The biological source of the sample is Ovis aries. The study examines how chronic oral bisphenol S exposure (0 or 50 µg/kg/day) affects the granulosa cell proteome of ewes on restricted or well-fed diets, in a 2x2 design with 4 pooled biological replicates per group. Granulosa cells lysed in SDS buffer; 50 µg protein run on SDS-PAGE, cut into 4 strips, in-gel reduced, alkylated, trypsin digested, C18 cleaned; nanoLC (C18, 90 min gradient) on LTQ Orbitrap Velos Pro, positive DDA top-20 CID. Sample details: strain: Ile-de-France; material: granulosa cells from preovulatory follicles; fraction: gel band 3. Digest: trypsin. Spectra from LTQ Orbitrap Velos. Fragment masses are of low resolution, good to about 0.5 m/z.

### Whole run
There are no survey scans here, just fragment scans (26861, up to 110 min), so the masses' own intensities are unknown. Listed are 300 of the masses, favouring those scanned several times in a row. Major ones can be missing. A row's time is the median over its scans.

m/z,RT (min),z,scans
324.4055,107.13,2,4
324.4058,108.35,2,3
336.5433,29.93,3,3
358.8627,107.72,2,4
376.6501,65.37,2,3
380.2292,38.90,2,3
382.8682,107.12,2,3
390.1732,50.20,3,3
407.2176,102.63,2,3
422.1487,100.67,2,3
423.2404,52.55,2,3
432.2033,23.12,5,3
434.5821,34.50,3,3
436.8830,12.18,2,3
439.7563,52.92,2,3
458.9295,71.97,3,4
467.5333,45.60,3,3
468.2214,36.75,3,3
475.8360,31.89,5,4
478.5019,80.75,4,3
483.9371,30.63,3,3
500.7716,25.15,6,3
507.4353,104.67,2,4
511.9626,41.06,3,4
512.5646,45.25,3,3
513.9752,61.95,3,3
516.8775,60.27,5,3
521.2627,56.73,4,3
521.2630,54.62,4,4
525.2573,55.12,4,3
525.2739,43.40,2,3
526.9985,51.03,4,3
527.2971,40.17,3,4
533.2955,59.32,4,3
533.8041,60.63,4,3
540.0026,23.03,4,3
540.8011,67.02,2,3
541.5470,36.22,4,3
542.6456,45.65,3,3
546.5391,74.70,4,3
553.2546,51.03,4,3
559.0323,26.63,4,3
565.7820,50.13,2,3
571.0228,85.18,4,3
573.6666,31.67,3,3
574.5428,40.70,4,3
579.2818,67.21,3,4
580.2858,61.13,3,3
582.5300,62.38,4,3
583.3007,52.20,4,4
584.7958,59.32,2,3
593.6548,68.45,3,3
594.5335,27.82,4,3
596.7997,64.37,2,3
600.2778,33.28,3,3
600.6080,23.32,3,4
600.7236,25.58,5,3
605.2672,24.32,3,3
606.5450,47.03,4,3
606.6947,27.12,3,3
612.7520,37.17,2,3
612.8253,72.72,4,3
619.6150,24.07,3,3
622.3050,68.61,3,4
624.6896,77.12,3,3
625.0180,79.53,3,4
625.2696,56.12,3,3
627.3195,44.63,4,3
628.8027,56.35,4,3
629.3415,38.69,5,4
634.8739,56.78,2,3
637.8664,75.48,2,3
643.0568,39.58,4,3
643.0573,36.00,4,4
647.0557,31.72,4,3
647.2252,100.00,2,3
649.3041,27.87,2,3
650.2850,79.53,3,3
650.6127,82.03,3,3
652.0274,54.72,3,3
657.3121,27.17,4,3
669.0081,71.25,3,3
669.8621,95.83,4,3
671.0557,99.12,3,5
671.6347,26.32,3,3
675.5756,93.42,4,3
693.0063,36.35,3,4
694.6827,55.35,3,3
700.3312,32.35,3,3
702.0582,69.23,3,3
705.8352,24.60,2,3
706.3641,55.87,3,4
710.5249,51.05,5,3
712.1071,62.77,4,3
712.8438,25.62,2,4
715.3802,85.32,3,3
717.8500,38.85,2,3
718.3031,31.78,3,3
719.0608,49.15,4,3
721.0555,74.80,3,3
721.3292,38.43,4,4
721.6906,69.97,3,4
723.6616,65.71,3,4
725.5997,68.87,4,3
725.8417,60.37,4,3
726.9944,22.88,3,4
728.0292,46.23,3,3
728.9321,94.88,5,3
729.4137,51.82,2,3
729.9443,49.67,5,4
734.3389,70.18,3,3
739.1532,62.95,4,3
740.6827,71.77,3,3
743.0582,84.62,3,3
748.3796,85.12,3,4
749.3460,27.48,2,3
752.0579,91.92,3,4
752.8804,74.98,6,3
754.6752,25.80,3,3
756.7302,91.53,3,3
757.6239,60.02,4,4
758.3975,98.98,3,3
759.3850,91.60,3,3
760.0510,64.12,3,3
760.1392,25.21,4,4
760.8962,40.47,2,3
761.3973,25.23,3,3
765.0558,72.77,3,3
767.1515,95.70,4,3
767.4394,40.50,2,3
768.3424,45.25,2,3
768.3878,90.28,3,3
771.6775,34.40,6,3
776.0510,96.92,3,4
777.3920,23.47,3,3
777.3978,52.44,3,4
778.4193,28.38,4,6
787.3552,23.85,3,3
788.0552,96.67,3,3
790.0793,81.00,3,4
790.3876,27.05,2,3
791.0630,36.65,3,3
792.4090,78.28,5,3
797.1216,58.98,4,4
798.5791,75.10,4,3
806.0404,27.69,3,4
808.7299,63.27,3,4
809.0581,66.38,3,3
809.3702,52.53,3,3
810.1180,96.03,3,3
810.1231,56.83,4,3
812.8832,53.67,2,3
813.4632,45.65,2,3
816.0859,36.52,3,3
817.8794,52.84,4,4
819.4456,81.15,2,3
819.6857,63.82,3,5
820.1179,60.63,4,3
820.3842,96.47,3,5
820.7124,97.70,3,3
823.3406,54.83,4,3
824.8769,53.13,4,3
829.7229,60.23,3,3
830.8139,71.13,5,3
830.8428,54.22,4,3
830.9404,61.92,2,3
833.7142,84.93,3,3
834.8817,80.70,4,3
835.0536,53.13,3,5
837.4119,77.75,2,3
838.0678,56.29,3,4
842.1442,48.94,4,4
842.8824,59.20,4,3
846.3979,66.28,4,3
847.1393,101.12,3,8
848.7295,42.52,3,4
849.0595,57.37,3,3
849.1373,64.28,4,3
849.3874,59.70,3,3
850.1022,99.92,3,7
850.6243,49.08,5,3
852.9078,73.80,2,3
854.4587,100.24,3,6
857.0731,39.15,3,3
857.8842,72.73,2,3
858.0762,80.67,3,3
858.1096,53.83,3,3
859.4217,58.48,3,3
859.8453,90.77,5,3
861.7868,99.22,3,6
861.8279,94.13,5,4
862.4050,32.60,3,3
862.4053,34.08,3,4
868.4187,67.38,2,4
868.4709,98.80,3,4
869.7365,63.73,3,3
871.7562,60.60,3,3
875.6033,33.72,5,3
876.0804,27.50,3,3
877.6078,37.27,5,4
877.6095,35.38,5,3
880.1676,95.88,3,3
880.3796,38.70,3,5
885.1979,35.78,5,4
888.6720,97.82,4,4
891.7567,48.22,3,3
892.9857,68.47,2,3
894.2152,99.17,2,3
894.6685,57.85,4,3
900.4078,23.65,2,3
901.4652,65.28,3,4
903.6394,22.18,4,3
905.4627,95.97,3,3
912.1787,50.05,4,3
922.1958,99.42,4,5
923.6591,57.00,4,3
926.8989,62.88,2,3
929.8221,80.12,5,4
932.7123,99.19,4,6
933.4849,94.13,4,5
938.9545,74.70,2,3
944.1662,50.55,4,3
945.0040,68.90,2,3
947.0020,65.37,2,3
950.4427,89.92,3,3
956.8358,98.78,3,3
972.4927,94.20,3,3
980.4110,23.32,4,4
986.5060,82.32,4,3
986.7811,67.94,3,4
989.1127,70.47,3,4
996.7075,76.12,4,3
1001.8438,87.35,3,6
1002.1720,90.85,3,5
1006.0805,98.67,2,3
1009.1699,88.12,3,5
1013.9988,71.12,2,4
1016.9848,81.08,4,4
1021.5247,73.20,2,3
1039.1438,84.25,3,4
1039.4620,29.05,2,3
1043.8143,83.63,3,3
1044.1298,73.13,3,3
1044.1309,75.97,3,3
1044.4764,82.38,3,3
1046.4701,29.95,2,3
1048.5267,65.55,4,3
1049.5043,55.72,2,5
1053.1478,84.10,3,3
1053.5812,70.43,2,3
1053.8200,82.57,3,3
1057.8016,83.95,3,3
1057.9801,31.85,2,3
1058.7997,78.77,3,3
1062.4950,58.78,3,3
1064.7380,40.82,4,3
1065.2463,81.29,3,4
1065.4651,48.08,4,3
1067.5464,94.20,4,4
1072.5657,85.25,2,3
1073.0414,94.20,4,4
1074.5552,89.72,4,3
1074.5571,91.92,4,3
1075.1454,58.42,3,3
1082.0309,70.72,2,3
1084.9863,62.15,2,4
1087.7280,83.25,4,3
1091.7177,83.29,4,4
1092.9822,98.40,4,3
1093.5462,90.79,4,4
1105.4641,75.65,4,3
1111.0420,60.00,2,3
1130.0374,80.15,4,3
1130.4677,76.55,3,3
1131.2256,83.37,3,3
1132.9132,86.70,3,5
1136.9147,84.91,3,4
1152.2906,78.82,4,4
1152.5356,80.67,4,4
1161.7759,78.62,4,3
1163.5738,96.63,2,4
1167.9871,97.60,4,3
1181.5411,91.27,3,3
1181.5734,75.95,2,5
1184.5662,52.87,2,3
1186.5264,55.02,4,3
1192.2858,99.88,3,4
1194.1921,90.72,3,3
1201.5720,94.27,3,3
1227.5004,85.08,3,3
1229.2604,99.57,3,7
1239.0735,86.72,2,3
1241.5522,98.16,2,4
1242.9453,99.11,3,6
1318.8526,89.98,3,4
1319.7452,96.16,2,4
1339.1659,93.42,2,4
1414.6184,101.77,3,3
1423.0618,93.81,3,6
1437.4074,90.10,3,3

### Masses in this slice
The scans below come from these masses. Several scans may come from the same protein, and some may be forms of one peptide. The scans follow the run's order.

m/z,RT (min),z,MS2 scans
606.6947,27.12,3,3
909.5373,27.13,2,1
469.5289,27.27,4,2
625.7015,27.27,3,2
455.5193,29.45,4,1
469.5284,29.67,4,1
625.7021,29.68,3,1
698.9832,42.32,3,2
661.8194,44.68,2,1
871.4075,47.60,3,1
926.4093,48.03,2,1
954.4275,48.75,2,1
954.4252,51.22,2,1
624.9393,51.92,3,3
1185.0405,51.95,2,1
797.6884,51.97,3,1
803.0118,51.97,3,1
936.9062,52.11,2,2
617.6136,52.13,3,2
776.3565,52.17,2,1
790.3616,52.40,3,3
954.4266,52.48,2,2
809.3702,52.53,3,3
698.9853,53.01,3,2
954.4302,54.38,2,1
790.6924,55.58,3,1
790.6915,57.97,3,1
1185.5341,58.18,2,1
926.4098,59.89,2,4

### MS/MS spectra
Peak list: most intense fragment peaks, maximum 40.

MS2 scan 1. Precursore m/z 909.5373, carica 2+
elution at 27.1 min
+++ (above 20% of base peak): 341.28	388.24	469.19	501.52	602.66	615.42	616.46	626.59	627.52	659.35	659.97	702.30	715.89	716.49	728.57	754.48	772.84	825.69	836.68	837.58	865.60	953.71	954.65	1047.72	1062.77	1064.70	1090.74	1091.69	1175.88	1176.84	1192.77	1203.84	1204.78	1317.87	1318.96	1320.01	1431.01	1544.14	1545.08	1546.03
Best candidate: RKVIEQAQHINLLQK
Posterior probability: 99%
Other contenders: none in contention
Source protein: Fibrinogen alpha chain (FGA, A0AC11E6W8)
Peaks accounted for: {"b10": 1203.84, "b8": 953.71, "b14++": 836.68, "b9": 1090.74, "y7": 865.60, "b10 iso1": 1204.78, "y5": 615.42, "b5": 626.59, "b13": 1544.14, "b12": 1431.01, "b6": 754.48, "b9 iso1": 1091.69, "b13++": 772.84, "b13 iso1": 1545.08, "b7": 825.69, "b11": 1317.87, "y4": 501.52, "b8 iso1": 954.65, "b11 iso1": 1318.96, "y10": 1192.77, "b10++": 602.66, "y6": 728.57, "y3": 388.24, "y5 iso1": 616.46, "y9-NH3": 1047.72, "y9": 1064.70, "b5 iso1": 627.52}

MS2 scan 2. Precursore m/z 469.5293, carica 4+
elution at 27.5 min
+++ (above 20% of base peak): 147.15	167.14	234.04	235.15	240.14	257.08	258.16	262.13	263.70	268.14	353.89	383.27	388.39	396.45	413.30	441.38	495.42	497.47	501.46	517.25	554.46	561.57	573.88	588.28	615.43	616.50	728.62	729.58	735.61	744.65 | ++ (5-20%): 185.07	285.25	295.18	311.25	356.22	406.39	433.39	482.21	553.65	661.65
Best candidate: (cam)-RKVIEQAQHINLLQK
Posterior probability: 40%
Other contenders: RK(cam)VIEQAQHINLLQK - 15%; RKVIEQAQH(cam)INLLQK - 5%; RKVIE(cam)QAQHINLLQK - 5%
Source protein: Fibrinogen alpha chain (FGA, A0AC11E6W8), if the peptide is right
Peaks accounted for (first sequence): {"y5": 615.43, "b3": 441.38, "y5 iso1": 616.50, "b12++": 744.65, "y8++": 497.47, "b4": 554.46, "a3": 413.30, "y6": 728.62, "y1": 147.15, "y3": 388.39, "y4": 501.46, "b12-H2O++": 735.61, "b7+++": 295.18, "b6++": 406.39, "y11++": 661.65}

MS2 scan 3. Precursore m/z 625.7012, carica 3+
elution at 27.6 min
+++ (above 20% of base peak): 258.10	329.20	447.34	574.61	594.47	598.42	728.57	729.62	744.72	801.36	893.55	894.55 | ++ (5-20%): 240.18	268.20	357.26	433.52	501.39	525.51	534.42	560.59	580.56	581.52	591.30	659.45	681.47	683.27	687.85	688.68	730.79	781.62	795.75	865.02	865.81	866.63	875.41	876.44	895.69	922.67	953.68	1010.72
Best candidate: RKVIE(cam)QAQHINLLQK
Posterior probability: 30%
Other contenders: RK(cam)VIEQAQHINLLQK - 15%; (cam)-RKVIEQAQHINLLQK - 10%; RKVIEQAQH(cam)INLLQK - 10%
Source protein: Fibrinogen alpha chain (FGA, A0AC11E6W8), if the peptide is right
Peaks accounted for (first sequence): {"y6": 728.57, "b12++": 744.72, "b13++": 801.36, "y2-NH3": 258.10, "b9++": 574.61, "y5-NH3": 598.42, "b14++": 865.02, "b8": 1010.72, "b11++": 687.85, "y4": 501.39, "b5": 683.27, "b2-NH3": 268.20}

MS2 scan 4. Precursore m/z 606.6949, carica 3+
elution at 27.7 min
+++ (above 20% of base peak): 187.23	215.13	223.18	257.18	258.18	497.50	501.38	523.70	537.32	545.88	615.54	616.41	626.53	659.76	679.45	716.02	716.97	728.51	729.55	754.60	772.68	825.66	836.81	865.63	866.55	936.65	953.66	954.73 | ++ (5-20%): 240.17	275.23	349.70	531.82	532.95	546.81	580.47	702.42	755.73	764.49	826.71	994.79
The same neutral mass as scan 1, in a different charge state. Shared peaks include that scan's b7, b8, b13++, b14++, y4, y5, y6 and y7.
Best candidate: RKVIEQAQHINLLQK
Posterior probability: 99%
Other contenders: none in contention
Source protein: Fibrinogen alpha chain (FGA, A0AC11E6W8)
Peaks accounted for: {"y6": 728.51, "y7": 865.63, "y5": 615.54, "b9++": 545.88, "b5": 626.53, "b11++": 659.76, "b8": 953.66, "b13++": 772.68, "y6 iso1": 729.55, "b6": 754.60, "y7 iso1": 866.55, "b7": 825.66, "y4": 501.38, "y2-H2O or a2": 257.18, "b12++": 716.02, "b14++": 836.81, "b8 iso1": 954.73, "b8-NH3": 936.65, "b4": 497.50, "b7 iso1": 826.71, "y2": 275.23, "b6 iso1": 755.73}

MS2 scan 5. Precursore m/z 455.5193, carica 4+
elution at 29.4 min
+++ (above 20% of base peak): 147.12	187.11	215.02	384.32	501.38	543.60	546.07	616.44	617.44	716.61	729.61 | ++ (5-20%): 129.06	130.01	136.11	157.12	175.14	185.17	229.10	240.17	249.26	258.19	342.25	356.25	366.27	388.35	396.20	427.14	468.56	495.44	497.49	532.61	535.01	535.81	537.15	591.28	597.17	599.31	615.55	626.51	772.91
Against scan 4, this peptide measures about 0.99 Da heavier. Recurring here: that scan's b4, b5, b9++ and y4.
Best candidate: RKVIEQAQHIN(deam)LLQK
Posterior probability: 90%
Other contenders: none in contention
Source protein: Fibrinogen alpha chain (FGA, A0AC11E6W8)
Peaks accounted for: {"y5": 616.44, "b9++": 546.07, "y4": 501.38, "y5 iso1": 617.44, "b12++": 716.61, "y6": 729.61, "b3": 384.32, "y1": 147.12, "b4": 497.49, "y2-NH3": 258.19, "y3": 388.35, "b5": 626.51, "b4++": 249.26}

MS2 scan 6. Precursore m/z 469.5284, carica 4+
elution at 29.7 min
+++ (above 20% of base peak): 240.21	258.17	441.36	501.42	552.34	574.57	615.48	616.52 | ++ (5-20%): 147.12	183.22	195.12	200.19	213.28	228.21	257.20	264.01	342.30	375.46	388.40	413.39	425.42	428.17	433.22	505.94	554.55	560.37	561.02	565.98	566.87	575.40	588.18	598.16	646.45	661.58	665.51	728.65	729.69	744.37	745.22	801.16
Relative to scan 4, the neutral mass is about 57.02 Da heavier. Shared peaks include scan 4's y4, y5 and y6. Shifted by that mass, divided by the ion's charge: scan 4's b4 to 554.55, b9++ to 574.57, b12++ to 744.37, b13++ to 801.16.
Best candidate: (cam)-RKVIEQAQHINLLQK
Posterior probability: 55%
Other contenders: RK(cam)VIEQAQHINLLQK - 15%
Source protein: Fibrinogen alpha chain (FGA, A0AC11E6W8), if the peptide is right
Peaks accounted for (first sequence): {"y5": 615.48, "b9++": 574.57, "y5 iso1": 616.52, "y4": 501.42, "b3": 441.36, "y2-NH3": 258.17, "b13++": 801.16, "y1": 147.12, "b2": 342.30, "y6": 728.65, "b4": 554.55, "y11++": 661.58, "y2-H2O": 257.20, "y3": 388.40, "b5-H2O": 665.51, "b8++": 505.94, "a3": 413.39, "b12++": 744.37}

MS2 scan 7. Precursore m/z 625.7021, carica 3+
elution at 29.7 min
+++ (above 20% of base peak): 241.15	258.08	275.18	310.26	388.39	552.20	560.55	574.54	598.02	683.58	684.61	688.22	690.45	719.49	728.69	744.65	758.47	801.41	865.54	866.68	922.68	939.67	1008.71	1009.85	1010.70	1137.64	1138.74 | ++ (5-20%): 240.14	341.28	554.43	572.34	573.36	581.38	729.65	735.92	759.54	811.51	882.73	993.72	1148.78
Best candidate: (cam)-RKVIEQAQHINLLQK
Posterior probability: 45%
Other contenders: RK(cam)VIEQAQHINLLQK - 25%
Source protein: Fibrinogen alpha chain (FGA, A0AC11E6W8), if the peptide is right
Peaks accounted for (first sequence): {"y7": 865.54, "b12++": 744.65, "b13++": 801.41, "b8": 1010.70, "b5": 683.58, "b9++": 574.54, "y6": 728.69, "b11++": 688.22, "y3": 388.39, "y7 iso1": 866.68, "b5 iso1": 684.61, "y2": 275.18, "y8": 993.72, "y6 iso1": 729.65, "b6": 811.51, "b4": 554.43, "b7": 882.73}

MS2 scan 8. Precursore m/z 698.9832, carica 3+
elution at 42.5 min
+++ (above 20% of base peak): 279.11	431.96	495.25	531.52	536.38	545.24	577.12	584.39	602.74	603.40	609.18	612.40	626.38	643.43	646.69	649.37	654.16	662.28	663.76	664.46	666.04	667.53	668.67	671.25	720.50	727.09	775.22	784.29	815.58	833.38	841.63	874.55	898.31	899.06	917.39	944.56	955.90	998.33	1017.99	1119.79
Best candidate: ANNNDNTFN(deam)QVSEDLRSR
Posterior probability: 90%
Other contenders: none in contention
Source protein: Fibrinogen alpha chain (FGA, A0AC11E6W8)
Peaks accounted for: {"y10++": 602.74, "y14++": 841.63, "y13++": 784.29, "y9++": 545.24, "y12++": 727.09, "y16++": 955.90, "y7++": 431.96, "y5": 646.69, "y4": 531.52, "b6-NH3": 626.38, "b8-NH3": 874.55, "b16++": 917.39, "b6": 643.43, "y9-H2O++": 536.38, "y8-NH3": 944.56}

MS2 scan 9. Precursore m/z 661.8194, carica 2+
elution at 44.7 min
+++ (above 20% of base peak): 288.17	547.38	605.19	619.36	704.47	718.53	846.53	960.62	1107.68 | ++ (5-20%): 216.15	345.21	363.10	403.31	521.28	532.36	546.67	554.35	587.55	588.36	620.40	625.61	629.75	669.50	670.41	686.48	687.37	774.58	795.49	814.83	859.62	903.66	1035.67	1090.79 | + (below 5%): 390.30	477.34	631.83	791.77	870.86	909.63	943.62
Best candidate: NTFNQVSEDLR
Posterior probability: 99%
Other contenders: none in contention
Source protein: Fibrinogen alpha chain (FGA, A0AC11E6W8)
Peaks accounted for: {"y5": 619.36, "y8": 960.62, "y6": 718.53, "y9": 1107.68, "y2": 288.17, "b6": 704.47, "b5 or y10++": 605.19, "y7": 846.53, "b6-NH3": 687.37, "b3": 363.10, "y4": 532.36, "y3": 403.31, "b6-H2O": 686.48, "b2": 216.15, "b5-NH3": 588.36, "b9": 1035.67, "y9++": 554.35, "y5 iso1": 620.40, "b3-H2O": 345.21, "b7-NH3": 774.58, "b8-NH3": 903.66, "y8-NH3": 943.62, "b4": 477.34}

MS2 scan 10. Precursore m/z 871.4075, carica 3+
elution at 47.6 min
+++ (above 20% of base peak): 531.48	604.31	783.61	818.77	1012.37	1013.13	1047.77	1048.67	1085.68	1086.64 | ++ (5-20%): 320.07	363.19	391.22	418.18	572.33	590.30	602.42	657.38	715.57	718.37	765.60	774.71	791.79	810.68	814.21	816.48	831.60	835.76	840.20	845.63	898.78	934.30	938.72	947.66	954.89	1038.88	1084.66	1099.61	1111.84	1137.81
Best candidate: GDFAKANNNDNTFNQVSEDLRSR
Posterior probability: 90%
Other contenders: none in contention
Source protein: Fibrinogen alpha chain (FGA, A0AC11E6W8)
Peaks accounted for: {"y18++": 1047.77, "y17++": 1012.37, "y4": 531.48, "y13++": 783.61, "a4": 363.19, "b3": 320.07, "b6": 590.30, "y3": 418.18, "y16++": 954.89, "b6-H2O or b11-H2O++": 572.33, "y19++": 1111.84, "y10++": 602.42, "b4": 391.22}

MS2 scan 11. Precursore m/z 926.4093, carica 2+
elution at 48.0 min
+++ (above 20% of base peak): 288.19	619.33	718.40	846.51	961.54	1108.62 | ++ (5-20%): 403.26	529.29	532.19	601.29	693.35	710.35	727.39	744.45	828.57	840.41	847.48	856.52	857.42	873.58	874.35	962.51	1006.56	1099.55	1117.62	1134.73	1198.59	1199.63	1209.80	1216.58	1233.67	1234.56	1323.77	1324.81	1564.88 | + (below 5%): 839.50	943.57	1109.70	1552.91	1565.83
Against scan 9, this peptide measures about 529.18 Da heavier. Recurring here: scan 9's y2, y3, y4, y5, y6 and y7. Shifted by that mass: that scan's b4 to 1006.56 (b9 here), b6 to 1233.67 (b11 here), b9 to 1564.88 (b14 here).
Best candidate: ANNNDNTFN(deam)QVSEDLR
Posterior probability: 95%
Other contenders: none in contention
Source protein: Fibrinogen alpha chain (FGA, A0AC11E6W8)
Peaks accounted for: {"y8": 961.54, "y5": 619.33, "y9": 1108.62, "y6": 718.40, "y7": 846.51, "y2": 288.19, "y3": 403.26, "y10": 1209.80, "b8-NH3": 874.35, "b7-NH3": 727.39, "y8 iso1": 962.51, "b11-NH3": 1216.58, "y11": 1323.77, "b10-NH3": 1117.62, "b5": 529.29, "y4": 532.19, "b11": 1233.67, "y7-H2O": 828.57, "b8-H2O": 873.58, "b9": 1006.56, "b14": 1564.88, "y11 iso1": 1324.81, "b7": 744.45, "b10": 1134.73, "y7 iso1": 847.48, "b11 iso1": 1234.56, "y5-H2O": 601.29, "y13": 1552.91, "y9 iso1": 1109.70, "b14 iso1": 1565.83, "y8-H2O": 943.57}

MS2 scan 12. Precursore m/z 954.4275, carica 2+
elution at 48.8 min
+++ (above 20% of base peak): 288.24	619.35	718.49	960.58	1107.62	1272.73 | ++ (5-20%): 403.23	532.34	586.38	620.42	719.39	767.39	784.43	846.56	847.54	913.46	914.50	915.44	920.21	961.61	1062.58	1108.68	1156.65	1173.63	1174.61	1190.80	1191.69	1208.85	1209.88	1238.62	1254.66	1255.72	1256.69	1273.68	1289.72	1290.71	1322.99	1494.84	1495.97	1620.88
Compared with scan 11, the neutral mass is about 56.04 Da heavier. The peaks in common include scan 11's y2, y3, y4, y5, y6 and y7. Shifted by that mass: that scan's b9 to 1062.58, b11 to 1289.72, b14 to 1620.88.
Best candidate: (cam)-ANNNDNTFNQVSEDLR
Posterior probability: 55%
Other contenders: ANNND(cam)NTFNQVSEDLR - 15%
Source protein: Fibrinogen alpha chain (FGA, A0AC11E6W8), if the peptide is right
Peaks accounted for (first sequence): {"y5": 619.35, "y2": 288.24, "y6": 718.49, "y9": 1107.62, "y8": 960.58, "b11-NH3": 1272.73, "b11": 1289.72, "y7": 846.56, "y3": 403.23, "y10": 1208.85, "y9 iso1": 1108.68, "y4": 532.34, "b10-NH3": 1173.63, "y8 iso1": 961.61, "b11-NH3 iso1": 1273.68, "y11": 1322.99, "y5 iso1": 620.42, "b11 iso1": 1290.71, "b10-NH3 iso1": 1174.61, "b10 or y10-H2O": 1190.80, "b14": 1620.88, "b7-NH3": 784.43, "b5": 586.38, "y6 iso1": 719.39, "y10 iso1": 1209.88, "y7 iso1": 847.54, "y13-H2O++": 767.39, "b9": 1062.58}

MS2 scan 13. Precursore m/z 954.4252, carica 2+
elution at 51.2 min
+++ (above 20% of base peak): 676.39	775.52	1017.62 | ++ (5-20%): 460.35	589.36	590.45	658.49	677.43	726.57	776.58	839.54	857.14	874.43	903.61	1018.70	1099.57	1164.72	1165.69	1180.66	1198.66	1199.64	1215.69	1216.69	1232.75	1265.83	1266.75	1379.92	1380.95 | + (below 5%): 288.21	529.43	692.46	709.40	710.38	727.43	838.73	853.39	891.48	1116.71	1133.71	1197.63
Compared with scan 11, this peptide measures about 56.03 Da heavier. Recurring here: that scan's b5 and y2. Moved by the same mass: that scan's y8 to 1017.62, y9 to 1164.72, y10 to 1265.83, y11 to 1379.92.
Best candidate: ANNNDNTFNQVSED(cam)LR
Posterior probability: 60%
Other contenders: ANNNDNTFNQVSE(cam)DLR - 15%
Source protein: Fibrinogen alpha chain (FGA, A0AC11E6W8), if the peptide is right
Peaks accounted for (first sequence): {"y5": 676.39, "y8": 1017.62, "y6": 775.52, "b11-NH3": 1215.69, "y7": 903.61, "y9": 1164.72, "y5 iso1": 677.43, "y4": 589.36, "y9 iso1": 1165.69, "y11": 1379.92, "b11": 1232.75, "y3": 460.35, "y10": 1265.83, "b11-NH3 iso1": 1216.69, "y8 iso1": 1018.70, "y5-H2O": 658.49, "y6 iso1": 776.58, "b8-NH3": 874.43, "y11 iso1": 1380.95, "y10 iso1": 1266.75, "y4 iso1": 590.45, "b8": 891.48, "y2": 288.21, "b10": 1133.71, "b5": 529.43}

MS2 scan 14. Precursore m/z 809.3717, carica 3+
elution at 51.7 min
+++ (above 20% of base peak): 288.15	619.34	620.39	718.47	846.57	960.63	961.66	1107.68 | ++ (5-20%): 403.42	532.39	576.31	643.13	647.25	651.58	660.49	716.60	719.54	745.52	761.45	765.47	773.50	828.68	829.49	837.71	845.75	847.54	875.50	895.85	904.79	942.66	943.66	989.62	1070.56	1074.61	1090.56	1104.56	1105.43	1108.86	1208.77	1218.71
Best candidate: (cam)-GDFAKANNNDNTFNQVSEDLR
Posterior probability: 35%
Other contenders: GDFAK(cam)ANNNDNTFNQVSEDLR - 30%; GD(cam)FAKANNNDNTFNQVSEDLR - 5%
Source protein: Fibrinogen alpha chain (FGA, A0AC11E6W8), if the peptide is right
Peaks accounted for (first sequence): {"y5": 619.34, "y8": 960.63, "y6": 718.47, "y2": 288.15, "y7": 846.57, "y5 iso1": 620.39, "y8 iso1": 961.66, "y9": 1107.68, "b10": 1104.56, "y7-NH3": 829.49, "b16++": 904.79, "y4": 532.39, "y3": 403.42, "b9": 989.62, "b8": 875.50, "b7": 761.45, "y9 iso1": 1108.86, "b12-H2O++": 651.58, "y10": 1208.77, "b11": 1218.71, "y8-H2O": 942.66, "b10 iso1": 1105.43, "b5": 576.31}

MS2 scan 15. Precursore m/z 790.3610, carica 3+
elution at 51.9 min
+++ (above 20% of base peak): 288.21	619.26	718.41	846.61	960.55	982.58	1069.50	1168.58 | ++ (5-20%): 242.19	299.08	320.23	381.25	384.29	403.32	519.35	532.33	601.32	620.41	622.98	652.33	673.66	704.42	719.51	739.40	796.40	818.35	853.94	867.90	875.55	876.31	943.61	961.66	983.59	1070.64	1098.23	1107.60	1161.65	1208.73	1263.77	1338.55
Compared with scan 9, this peptide measures about 1046.44 Da heavier. Recurring here: that scan's y2, y3, y4, y5, y6, y7, y8 and y9.
Best candidate: GDFAKANNNDNTFNQVSEDLR
Posterior probability: 99%
Other contenders: none in contention
Source protein: Fibrinogen alpha chain (FGA, A0AC11E6W8)
Peaks accounted for: {"y5": 619.26, "y8": 960.55, "y6": 718.41, "y2": 288.21, "y7": 846.61, "y9": 1107.60, "y5 iso1": 620.41, "b8": 818.35, "b16++": 876.31, "y8 iso1": 961.66, "y4": 532.33, "b12-H2O++": 622.98, "b7": 704.42, "b11": 1161.65, "y5-H2O": 601.32, "b20++": 1098.23, "y10": 1208.73, "b3": 320.23, "y8-NH3": 943.61, "y3": 403.32, "b5": 519.35}

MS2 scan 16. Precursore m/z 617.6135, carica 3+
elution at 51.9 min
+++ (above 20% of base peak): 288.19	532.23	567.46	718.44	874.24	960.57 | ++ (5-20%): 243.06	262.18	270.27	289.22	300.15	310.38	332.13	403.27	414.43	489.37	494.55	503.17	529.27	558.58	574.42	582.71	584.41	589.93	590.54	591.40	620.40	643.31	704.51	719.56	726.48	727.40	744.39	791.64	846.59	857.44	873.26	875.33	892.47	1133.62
Compared with scan 11, this peptide measures about 0.99 Da lighter. The peaks in common include scan 11's b5, b7, y2, y3, y4, y6 and y7.
Best candidate: ANNNDNTFNQVSEDLR
Posterior probability: 99%
Other contenders: none in contention
Source protein: Fibrinogen alpha chain (FGA, A0AC11E6W8)
Peaks accounted for: {"y2": 288.19, "y6": 718.44, "y4": 532.23, "b10++": 567.46, "y8": 960.57, "b6": 643.31, "y3": 403.27, "b7-NH3": 727.40, "b10": 1133.62, "b7": 744.39, "b5": 529.27, "b9++": 503.17, "y7": 846.59, "b3": 300.15, "y2-H2O": 270.27, "y5++": 310.38}

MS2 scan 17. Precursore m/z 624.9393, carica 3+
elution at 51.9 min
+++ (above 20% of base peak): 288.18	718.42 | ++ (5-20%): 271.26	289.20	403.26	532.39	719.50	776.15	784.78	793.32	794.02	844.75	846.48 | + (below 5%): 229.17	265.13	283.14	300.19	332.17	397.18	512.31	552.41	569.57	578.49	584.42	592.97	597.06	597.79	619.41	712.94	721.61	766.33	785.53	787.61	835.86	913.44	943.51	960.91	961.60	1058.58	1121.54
Against scan 16, this peptide measures about 21.98 Da heavier. Recurring here: scan 16's b3, y2, y3, y4, y6 and y7. Shifted by that mass, divided by the ion's charge: that scan's b7 to 766.33, b10++ to 578.49.
Best candidate: ANNNDNTFNQVSEDLR plus a sodium ion in place of a proton (+21.982 Da), site not determined
Posterior probability: 90%
Other contenders: none in contention
Source protein: Fibrinogen alpha chain (FGA, A0AC11E6W8)
Peaks accounted for: {"y2": 288.18, "y6": 718.42, "y14++": 844.75, "b14++": 793.32, "y3": 403.26, "b14-H2O++ or b14-NH3++": 784.78, "y6 iso1": 719.50, "y4": 532.39, "y2-NH3": 271.26, "y7": 846.48, "y13++": 787.61, "b7": 766.33, "y8-NH3": 943.51, "y5": 619.41, "b3": 300.19, "b4-NH3": 397.18, "b3-NH3": 283.14, "b8": 913.44, "b10++": 578.49}

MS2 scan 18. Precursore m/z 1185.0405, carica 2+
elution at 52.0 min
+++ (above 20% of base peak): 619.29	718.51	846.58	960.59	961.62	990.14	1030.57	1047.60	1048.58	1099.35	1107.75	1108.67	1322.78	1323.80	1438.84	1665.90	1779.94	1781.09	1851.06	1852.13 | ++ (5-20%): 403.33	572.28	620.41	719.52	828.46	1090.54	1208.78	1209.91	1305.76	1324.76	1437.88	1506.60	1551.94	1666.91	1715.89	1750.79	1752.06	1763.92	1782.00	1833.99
The same neutral mass as scan 15, at another charge and at about the same time. Recurring here: that scan's y3, y5, y6, y7, y8, y9 and y10.
Best candidate: GDFAKANNNDNTFNQVSEDLR
Posterior probability: 99%
Other contenders: none in contention
Source protein: Fibrinogen alpha chain (FGA, A0AC11E6W8)
Peaks accounted for: {"y11": 1322.78, "b10": 1047.60, "y11 iso1": 1323.80, "y5": 619.29, "y8": 960.59, "y9": 1107.75, "y6": 718.51, "y19++": 1099.35, "y16": 1851.06, "y15 iso1": 1781.09, "y14": 1665.90, "y15": 1779.94, "y7": 846.58, "b10-NH3": 1030.57, "y8 iso1": 961.62, "y17++": 990.14, "b10 iso1": 1048.58, "y9 iso1": 1108.67, "y13": 1551.94, "y12": 1437.88, "y11-NH3": 1305.76, "b16": 1750.79, "y10": 1208.78, "y3": 403.33, "y10 iso1": 1209.91, "y5 iso1": 620.41, "y16-NH3": 1833.99, "y14 iso1": 1666.91}

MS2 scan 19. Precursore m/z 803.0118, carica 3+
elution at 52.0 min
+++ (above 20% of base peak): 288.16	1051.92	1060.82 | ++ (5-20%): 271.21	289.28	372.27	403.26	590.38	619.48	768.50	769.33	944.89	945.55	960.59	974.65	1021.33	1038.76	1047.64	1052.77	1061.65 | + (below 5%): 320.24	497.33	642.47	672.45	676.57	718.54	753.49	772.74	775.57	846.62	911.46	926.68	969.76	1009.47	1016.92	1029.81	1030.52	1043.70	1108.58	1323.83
Best candidate: GDFAKANNNDNTFNQVSEDLR and a calcium ion in place of two protons (+37.947 Da), position not fixed by the fragments
Posterior probability: 40%
Other contenders: none in contention
Source protein: Fibrinogen alpha chain (FGA, A0AC11E6W8), if the peptide is right
Peaks accounted for: {"y2": 288.16, "b19++": 1060.82, "y5": 619.48, "y8": 960.59, "y2-NH3": 271.21, "b6": 590.38, "y3": 403.26, "y7": 846.62, "y6": 718.54, "b3": 320.24}

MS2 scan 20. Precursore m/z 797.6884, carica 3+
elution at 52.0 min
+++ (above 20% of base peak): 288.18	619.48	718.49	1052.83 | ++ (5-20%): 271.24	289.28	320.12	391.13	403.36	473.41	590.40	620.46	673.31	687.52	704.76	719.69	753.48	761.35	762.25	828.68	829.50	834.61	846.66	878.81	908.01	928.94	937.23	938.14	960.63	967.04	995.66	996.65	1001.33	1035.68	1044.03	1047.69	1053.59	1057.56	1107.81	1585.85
Compared with scan 18, the neutral mass is about 21.98 Da heavier. Recurring here: scan 18's y3, y5, y6, y7, y8 and y9. Shifted by that mass, divided by the ion's charge: scan 18's y17++ to 1001.33.
Best candidate: GDFAKANNNDNTFNQVSEDLR, carrying a sodium ion in place of a proton (+21.982 Da) at an undetermined site
Posterior probability: 90%
Other contenders: none in contention
Source protein: Fibrinogen alpha chain (FGA, A0AC11E6W8)
Peaks accounted for: {"y2": 288.18, "b19++": 1052.83, "y5": 619.48, "y6": 718.49, "y16++": 937.23, "y8": 960.63, "b3": 320.12, "y6 iso1": 719.69, "y5 iso1": 620.46, "y17++": 1001.33, "b6": 590.40, "y7": 846.66, "y3": 403.36, "b4": 391.13, "b7-NH3": 687.52, "y7-NH3": 829.50, "y2-NH3": 271.24, "y9": 1107.81}

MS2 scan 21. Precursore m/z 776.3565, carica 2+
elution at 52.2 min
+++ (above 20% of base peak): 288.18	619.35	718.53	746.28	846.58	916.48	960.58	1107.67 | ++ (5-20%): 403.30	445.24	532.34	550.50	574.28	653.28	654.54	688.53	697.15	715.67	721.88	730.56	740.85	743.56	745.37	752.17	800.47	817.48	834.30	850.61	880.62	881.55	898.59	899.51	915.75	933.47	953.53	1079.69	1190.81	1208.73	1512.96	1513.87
Against scan 9, the neutral mass is about 229.07 Da heavier. Recurring here: that scan's y2, y3, y4, y5, y6, y7, y8 and y9. Shifted by that mass: scan 9's b2 to 445.24 (b4 here), b6 to 933.47 (b8 here).
Best candidate: NDNTFNQVSEDLR
Posterior probability: 99%
Other contenders: none in contention
Source protein: Fibrinogen alpha chain (FGA, A0AC11E6W8)
Peaks accounted for: {"y5": 619.35, "y8": 960.58, "y6": 718.53, "y2": 288.18, "b8-NH3": 916.48, "y9": 1107.67, "y7": 846.58, "y4": 532.34, "b8": 933.47, "y10": 1208.73, "b7-NH3": 817.48, "b5-H2O": 574.28, "b7": 834.30, "y3": 403.30, "b4": 445.24}

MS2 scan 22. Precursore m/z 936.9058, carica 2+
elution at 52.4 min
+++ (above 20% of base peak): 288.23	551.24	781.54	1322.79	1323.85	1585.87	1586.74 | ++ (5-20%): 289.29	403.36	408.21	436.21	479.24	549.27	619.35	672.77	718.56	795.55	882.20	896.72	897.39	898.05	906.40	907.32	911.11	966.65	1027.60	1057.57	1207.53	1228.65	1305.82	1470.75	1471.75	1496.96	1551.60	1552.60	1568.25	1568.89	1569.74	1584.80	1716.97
Best candidate: unassigned

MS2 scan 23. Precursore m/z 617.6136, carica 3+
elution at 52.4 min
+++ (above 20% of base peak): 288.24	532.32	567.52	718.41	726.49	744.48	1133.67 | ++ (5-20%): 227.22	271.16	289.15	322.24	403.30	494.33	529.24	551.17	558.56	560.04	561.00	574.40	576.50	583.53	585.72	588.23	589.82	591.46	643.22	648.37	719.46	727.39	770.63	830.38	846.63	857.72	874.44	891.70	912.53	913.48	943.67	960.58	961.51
The same precursor as scan 16. The peaks in common include scan 16's b10, b10++, y2, y3, y4, y6, y7 and y8.
Best candidate: ANNNDNTFNQVSEDLR
Posterior probability: 99%
Other contenders: none in contention
Source protein: Fibrinogen alpha chain (FGA, A0AC11E6W8)
Peaks accounted for: {"y2": 288.24, "y6": 718.41, "y4": 532.32, "b10": 1133.67, "b7": 744.48, "b10++": 567.52, "y3": 403.30, "b8-NH3": 874.44, "b5": 529.24, "b9-H2O++": 494.33, "y8": 960.58, "b6": 643.22, "y7": 846.63}

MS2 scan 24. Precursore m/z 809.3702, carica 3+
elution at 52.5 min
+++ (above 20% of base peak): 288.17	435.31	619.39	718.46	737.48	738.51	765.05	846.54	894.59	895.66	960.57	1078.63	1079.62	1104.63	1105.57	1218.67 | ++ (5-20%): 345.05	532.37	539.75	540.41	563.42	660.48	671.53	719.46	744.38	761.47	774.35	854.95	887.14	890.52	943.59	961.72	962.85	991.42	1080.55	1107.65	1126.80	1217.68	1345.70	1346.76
Best candidate: GDFAK(cam)ANNNDNTFNQVSEDLR
Posterior probability: 35%
Other contenders: (cam)-GDFAKANNNDNTFNQVSEDLR - 25%; GD(cam)FAKANNNDNTFNQVSEDLR - 10%
Source protein: Fibrinogen alpha chain (FGA, A0AC11E6W8), if the peptide is right
Peaks accounted for (first sequence): {"y5": 619.39, "y8": 960.57, "y2": 288.17, "y6": 718.46, "y7": 846.54, "b10": 1104.63, "b16-H2O++": 895.66, "b10 iso1": 1105.57, "b11": 1218.67, "y9": 1107.65, "b12++": 660.48, "b7": 761.47, "b15++": 854.95, "y8 iso1": 961.72, "b20++": 1126.80, "y8-NH3": 943.59, "y4": 532.37, "y15++": 890.52, "b7-NH3": 744.38}

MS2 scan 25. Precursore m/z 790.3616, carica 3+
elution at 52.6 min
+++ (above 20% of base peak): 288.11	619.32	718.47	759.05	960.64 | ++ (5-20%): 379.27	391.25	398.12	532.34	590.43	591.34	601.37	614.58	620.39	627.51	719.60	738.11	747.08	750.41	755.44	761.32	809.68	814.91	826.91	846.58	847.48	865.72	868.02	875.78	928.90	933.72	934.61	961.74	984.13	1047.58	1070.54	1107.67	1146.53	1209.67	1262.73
The same precursor as scan 15. Shared peaks include that scan's y2, y4, y5, y6, y7, y8 and y9.
Best candidate: GDFAKANNNDNTFNQVSEDLR
Posterior probability: 99%
Other contenders: none in contention
Source protein: Fibrinogen alpha chain (FGA, A0AC11E6W8)
Peaks accounted for: {"y5": 619.32, "y6": 718.47, "y8": 960.64, "y2": 288.11, "y5 iso1": 620.39, "y8 iso1": 961.74, "y9": 1107.67, "y4": 532.34, "b18++": 984.13, "y7": 846.58, "b10": 1047.58, "b4": 391.25, "b12": 1262.73, "y5-H2O": 601.37, "b6": 590.43}

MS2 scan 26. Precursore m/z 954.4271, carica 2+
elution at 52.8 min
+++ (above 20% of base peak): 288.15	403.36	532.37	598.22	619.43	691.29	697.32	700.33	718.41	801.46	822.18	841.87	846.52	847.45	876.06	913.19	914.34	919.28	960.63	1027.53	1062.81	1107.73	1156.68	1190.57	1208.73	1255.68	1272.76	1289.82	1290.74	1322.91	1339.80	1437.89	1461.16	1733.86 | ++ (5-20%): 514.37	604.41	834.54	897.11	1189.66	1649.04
Against scan 23, the neutral mass is about 57.02 Da heavier. Recurring here: that scan's y2, y3, y4, y6, y7 and y8. Shifted by that mass: scan 23's b6 to 700.33, b7 to 801.46, b10 to 1190.57.
Best candidate: (cam)-ANNNDNTFNQVSEDLR
Posterior probability: 60%
Other contenders: none in contention
Source protein: Fibrinogen alpha chain (FGA, A0AC11E6W8), if the peptide is right
Peaks accounted for: {"y5": 619.43, "y8": 960.63, "y9": 1107.73, "y11": 1322.91, "y6": 718.41, "y2": 288.15, "b10": 1190.57, "y7": 846.52, "y10": 1208.73, "b7": 801.46, "b15": 1733.86, "y12": 1437.89, "b6": 700.33, "b11": 1289.82, "y4": 532.37, "y3": 403.36, "b11 iso1": 1290.74, "y7 iso1": 847.45, "y4-H2O": 514.37}

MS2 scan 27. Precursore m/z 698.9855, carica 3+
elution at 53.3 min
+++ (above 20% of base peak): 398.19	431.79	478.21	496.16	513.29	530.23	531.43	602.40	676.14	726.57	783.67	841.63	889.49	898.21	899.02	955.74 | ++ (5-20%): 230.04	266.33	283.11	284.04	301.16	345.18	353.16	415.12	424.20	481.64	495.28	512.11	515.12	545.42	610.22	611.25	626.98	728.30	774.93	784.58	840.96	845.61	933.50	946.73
Best candidate: ANN(deam)NDNTFNQVSEDLRSR
Posterior probability: 50%
Other contenders: ANNN(deam)DNTFNQVSEDLRSR - 45%
Source protein: Fibrinogen alpha chain (FGA, A0AC11E6W8)
Peaks accounted for (first sequence): {"y13++": 783.67, "y15++": 898.21, "y10++": 602.40, "y16++": 955.74, "y12++": 726.57, "y11++": 676.14, "y4": 531.43, "y7++": 431.79, "b5": 530.23, "b5-NH3 or y4-H2O": 513.29, "b4-NH3": 398.19, "b3": 301.16, "b7-NH3": 728.30, "y9++": 545.42, "y4++": 266.33, "b3-H2O": 283.11, "y14++": 840.96, "b5-H2O": 512.11, "b4": 415.12}

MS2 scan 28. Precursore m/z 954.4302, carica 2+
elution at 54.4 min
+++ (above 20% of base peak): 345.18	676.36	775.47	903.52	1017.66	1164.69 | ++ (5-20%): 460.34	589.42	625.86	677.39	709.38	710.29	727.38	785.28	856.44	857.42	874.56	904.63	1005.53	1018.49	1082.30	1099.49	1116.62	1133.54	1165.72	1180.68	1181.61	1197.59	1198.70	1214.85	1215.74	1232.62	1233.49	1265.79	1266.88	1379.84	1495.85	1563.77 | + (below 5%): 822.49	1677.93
Best candidate: none found

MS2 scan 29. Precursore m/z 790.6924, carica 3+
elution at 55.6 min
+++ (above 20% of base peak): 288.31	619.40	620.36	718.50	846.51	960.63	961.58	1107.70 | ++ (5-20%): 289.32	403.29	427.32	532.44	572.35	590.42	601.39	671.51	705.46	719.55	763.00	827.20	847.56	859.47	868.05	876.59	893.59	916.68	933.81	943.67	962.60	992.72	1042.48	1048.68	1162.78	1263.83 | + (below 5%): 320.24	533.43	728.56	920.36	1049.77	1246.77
Best candidate: GDFAKAN(deam)NNDNTFNQVSEDLR
Posterior probability: 45%
Other contenders: GDFAKANNN(deam)DNTFNQVSEDLR - 25%; GDFAKANN(deam)NDNTFNQVSEDLR - 20%; GDFAKANNNDN(deam)TFNQVSEDLR - 5%
Source protein: Fibrinogen alpha chain (FGA, A0AC11E6W8)
Peaks accounted for (first sequence): {"y5": 619.40, "y6": 718.50, "y2": 288.31, "y8": 960.63, "y5 iso1": 620.36, "y7": 846.51, "y9": 1107.70, "y8 iso1": 961.58, "b10": 1048.68, "y4": 532.44, "y3": 403.29, "y5-H2O": 601.39, "y7 iso1": 847.56, "b15++": 827.20, "b16++": 876.59, "b7": 705.46, "b6-H2O": 572.35, "y8-NH3": 943.67, "b11": 1162.78, "b12": 1263.83, "b14++": 763.00, "b6": 590.42, "y4 iso1": 533.43, "b10 iso1": 1049.77, "b3": 320.24}

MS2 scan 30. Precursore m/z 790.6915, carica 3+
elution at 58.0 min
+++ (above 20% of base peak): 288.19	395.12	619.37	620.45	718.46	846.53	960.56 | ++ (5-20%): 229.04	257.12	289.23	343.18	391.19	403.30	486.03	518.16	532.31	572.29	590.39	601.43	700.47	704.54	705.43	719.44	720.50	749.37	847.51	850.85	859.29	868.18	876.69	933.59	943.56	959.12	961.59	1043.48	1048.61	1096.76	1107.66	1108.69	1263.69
Best candidate: GDFAKANNN(deam)DNTFNQVSEDLR
Posterior probability: 40%
Other contenders: GDFAKANN(deam)NDNTFNQVSEDLR - 30%; GDFAKAN(deam)NNDNTFNQVSEDLR - 20%
Source protein: Fibrinogen alpha chain (FGA, A0AC11E6W8)
Peaks accounted for (first sequence): {"y5": 619.37, "y6": 718.46, "y2": 288.19, "y8": 960.56, "y5 iso1": 620.45, "y7": 846.53, "y8 iso1": 961.59, "y9": 1107.66, "b7": 704.54, "y6-H2O": 700.47, "y3": 403.30, "y7 iso1": 847.51, "y4": 532.31, "b6": 590.39, "b16++": 876.69, "y5-H2O": 601.43, "b6-H2O": 572.29, "b4": 391.19, "y8-NH3": 943.56, "y9 iso1": 1108.69, "b9": 933.59, "b10": 1048.61, "b7 iso1": 705.43, "b12": 1263.69}

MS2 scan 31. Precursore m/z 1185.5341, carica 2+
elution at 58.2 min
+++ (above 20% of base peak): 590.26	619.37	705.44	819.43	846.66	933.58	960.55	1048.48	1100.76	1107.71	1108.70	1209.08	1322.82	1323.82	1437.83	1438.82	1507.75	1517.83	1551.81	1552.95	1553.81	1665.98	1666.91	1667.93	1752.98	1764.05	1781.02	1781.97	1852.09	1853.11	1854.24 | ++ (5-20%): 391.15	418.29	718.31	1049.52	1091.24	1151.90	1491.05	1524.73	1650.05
Best candidate: GDFAKANN(deam)NDNTFNQVSEDLR
Posterior probability: 50%
Other contenders: GDFAKAN(deam)NNDNTFNQVSEDLR - 40%; GDFAKANNN(deam)DNTFNQVSEDLR - 10%
Source protein: Fibrinogen alpha chain (FGA, A0AC11E6W8)
Peaks accounted for (first sequence): {"y12": 1437.83, "y11": 1322.82, "y5": 619.37, "y14": 1666.91, "y16": 1852.09, "y11 iso1": 1323.82, "b6": 590.26, "y15": 1781.02, "y15 iso1": 1781.97, "y7": 846.66, "y8": 960.55, "b10": 1048.48, "y13": 1551.81, "y14 iso1": 1667.93, "y9": 1107.71, "y16 iso1": 1853.11, "y10": 1209.08, "b9": 933.58, "y15-NH3": 1764.05, "b14-NH3": 1507.75, "y12 iso1": 1438.82, "b8": 819.43, "b10 iso1": 1049.52, "y6": 718.31, "b4": 391.15, "b14": 1524.73}

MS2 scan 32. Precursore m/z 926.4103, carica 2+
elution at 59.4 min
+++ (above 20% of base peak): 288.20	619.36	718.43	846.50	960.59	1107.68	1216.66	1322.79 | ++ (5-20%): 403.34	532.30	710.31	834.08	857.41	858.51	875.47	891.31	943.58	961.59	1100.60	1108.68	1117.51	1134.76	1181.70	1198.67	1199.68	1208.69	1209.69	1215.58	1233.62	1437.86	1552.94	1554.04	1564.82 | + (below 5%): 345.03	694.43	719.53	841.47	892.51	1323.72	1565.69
Best candidate: ANNN(deam)DNTFNQVSEDLR
Posterior probability: 50%
Other contenders: ANN(deam)NDNTFNQVSEDLR - 30%; AN(deam)NNDNTFNQVSEDLR - 15%; ANNNDN(deam)TFNQVSEDLR - 5%
Source protein: Fibrinogen alpha chain (FGA, A0AC11E6W8)
Peaks accounted for (first sequence): {"y5": 619.36, "y8": 960.59, "y9": 1107.68, "y6": 718.43, "y2": 288.20, "y7": 846.50, "y11": 1322.79, "b11-NH3": 1216.66, "y10": 1208.69, "b11": 1233.62, "y3": 403.34, "y4": 532.30, "y14++": 834.08, "y13": 1552.94, "b10-NH3": 1117.51, "b14": 1564.82, "y12": 1437.86, "y8-NH3": 943.58, "y8 iso1": 961.59, "y13 iso1": 1554.04, "b8-NH3": 875.47, "y9 iso1": 1108.68, "b11-H2O": 1215.58, "y10 iso1": 1209.69, "y11 iso1": 1323.72, "b14 iso1": 1565.69}

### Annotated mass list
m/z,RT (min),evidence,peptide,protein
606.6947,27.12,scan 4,RKVIEQAQHINLLQK,FGA
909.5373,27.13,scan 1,RKVIEQAQHINLLQK,FGA
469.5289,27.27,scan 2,(cam)-RKVIEQAQHINLLQK (only a guess),"FGA, if the peptide is right"
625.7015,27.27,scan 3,RKVIE(cam)QAQHINLLQK (only a guess),"FGA, if the peptide is right"
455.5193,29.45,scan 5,RKVIEQAQHIN(deam)LLQK,FGA
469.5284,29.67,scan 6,(cam)-RKVIEQAQHINLLQK (uncertain),"FGA, if the peptide is right"
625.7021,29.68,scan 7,(cam)-RKVIEQAQHINLLQK (only a guess),"FGA, if the peptide is right"
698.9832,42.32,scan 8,ANNNDNTFN(deam)QVSEDLRSR,FGA
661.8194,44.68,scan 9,NTFNQVSEDLR,FGA
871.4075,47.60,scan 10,GDFAKANNNDNTFNQVSEDLRSR,FGA
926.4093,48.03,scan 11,ANNNDNTFN(deam)QVSEDLR,FGA
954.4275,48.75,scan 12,(cam)-ANNNDNTFNQVSEDLR (uncertain),"FGA, if the peptide is right"
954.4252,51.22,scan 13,ANNNDNTFNQVSED(cam)LR (uncertain),"FGA, if the peptide is right"
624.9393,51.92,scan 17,ANNNDNTFNQVSEDLR + a sodium ion in place of a proton (+21.982 Da) (site open),FGA
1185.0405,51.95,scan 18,GDFAKANNNDNTFNQVSEDLR,FGA
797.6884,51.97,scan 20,GDFAKANNNDNTFNQVSEDLR with a sodium ion in place of a proton (+21.982 Da); the site is not settled,FGA
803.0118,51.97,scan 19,"GDFAKANNNDNTFNQVSEDLR plus a calcium ion in place of two protons (+37.947 Da), site not determined (only a guess)","FGA, if the peptide is right"
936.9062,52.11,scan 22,unassigned,-
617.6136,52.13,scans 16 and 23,ANNNDNTFNQVSEDLR,FGA
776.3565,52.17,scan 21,NDNTFNQVSEDLR,FGA
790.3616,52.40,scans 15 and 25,GDFAKANNNDNTFNQVSEDLR,FGA
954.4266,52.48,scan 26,(cam)-ANNNDNTFNQVSEDLR (uncertain),"FGA, if the peptide is right"
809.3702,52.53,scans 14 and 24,GDFAK(cam)ANNNDNTFNQVSEDLR (only a guess),"FGA, if the peptide is right"
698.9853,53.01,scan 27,ANN(deam)NDNTFNQVSEDLRSR (site uncertain),FGA
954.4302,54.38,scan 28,unassigned,-
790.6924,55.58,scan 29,GDFAKAN(deam)NNDNTFNQVSEDLR (site uncertain),FGA
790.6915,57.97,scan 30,GDFAKANNN(deam)DNTFNQVSEDLR (site uncertain),FGA
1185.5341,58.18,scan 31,GDFAKANN(deam)NDNTFNQVSEDLR (site uncertain),FGA
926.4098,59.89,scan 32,ANNN(deam)DNTFNQVSEDLR (site uncertain),FGA

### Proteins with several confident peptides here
- Scans 1, 4, 5, 8, 9, 10, 11, 15, 16, 17, 18, 20, 21, 23, 25, 27, 29, 30, 31 and 32: 7 peptides of Fibrinogen alpha chain (FGA, A0AC11E6W8). These scans cover residues 144-166 and 172-186 of its 864 residues. Scans 2, 3, 6, 7, 12, 13, 14, 19, 24 and 26 may belong here too.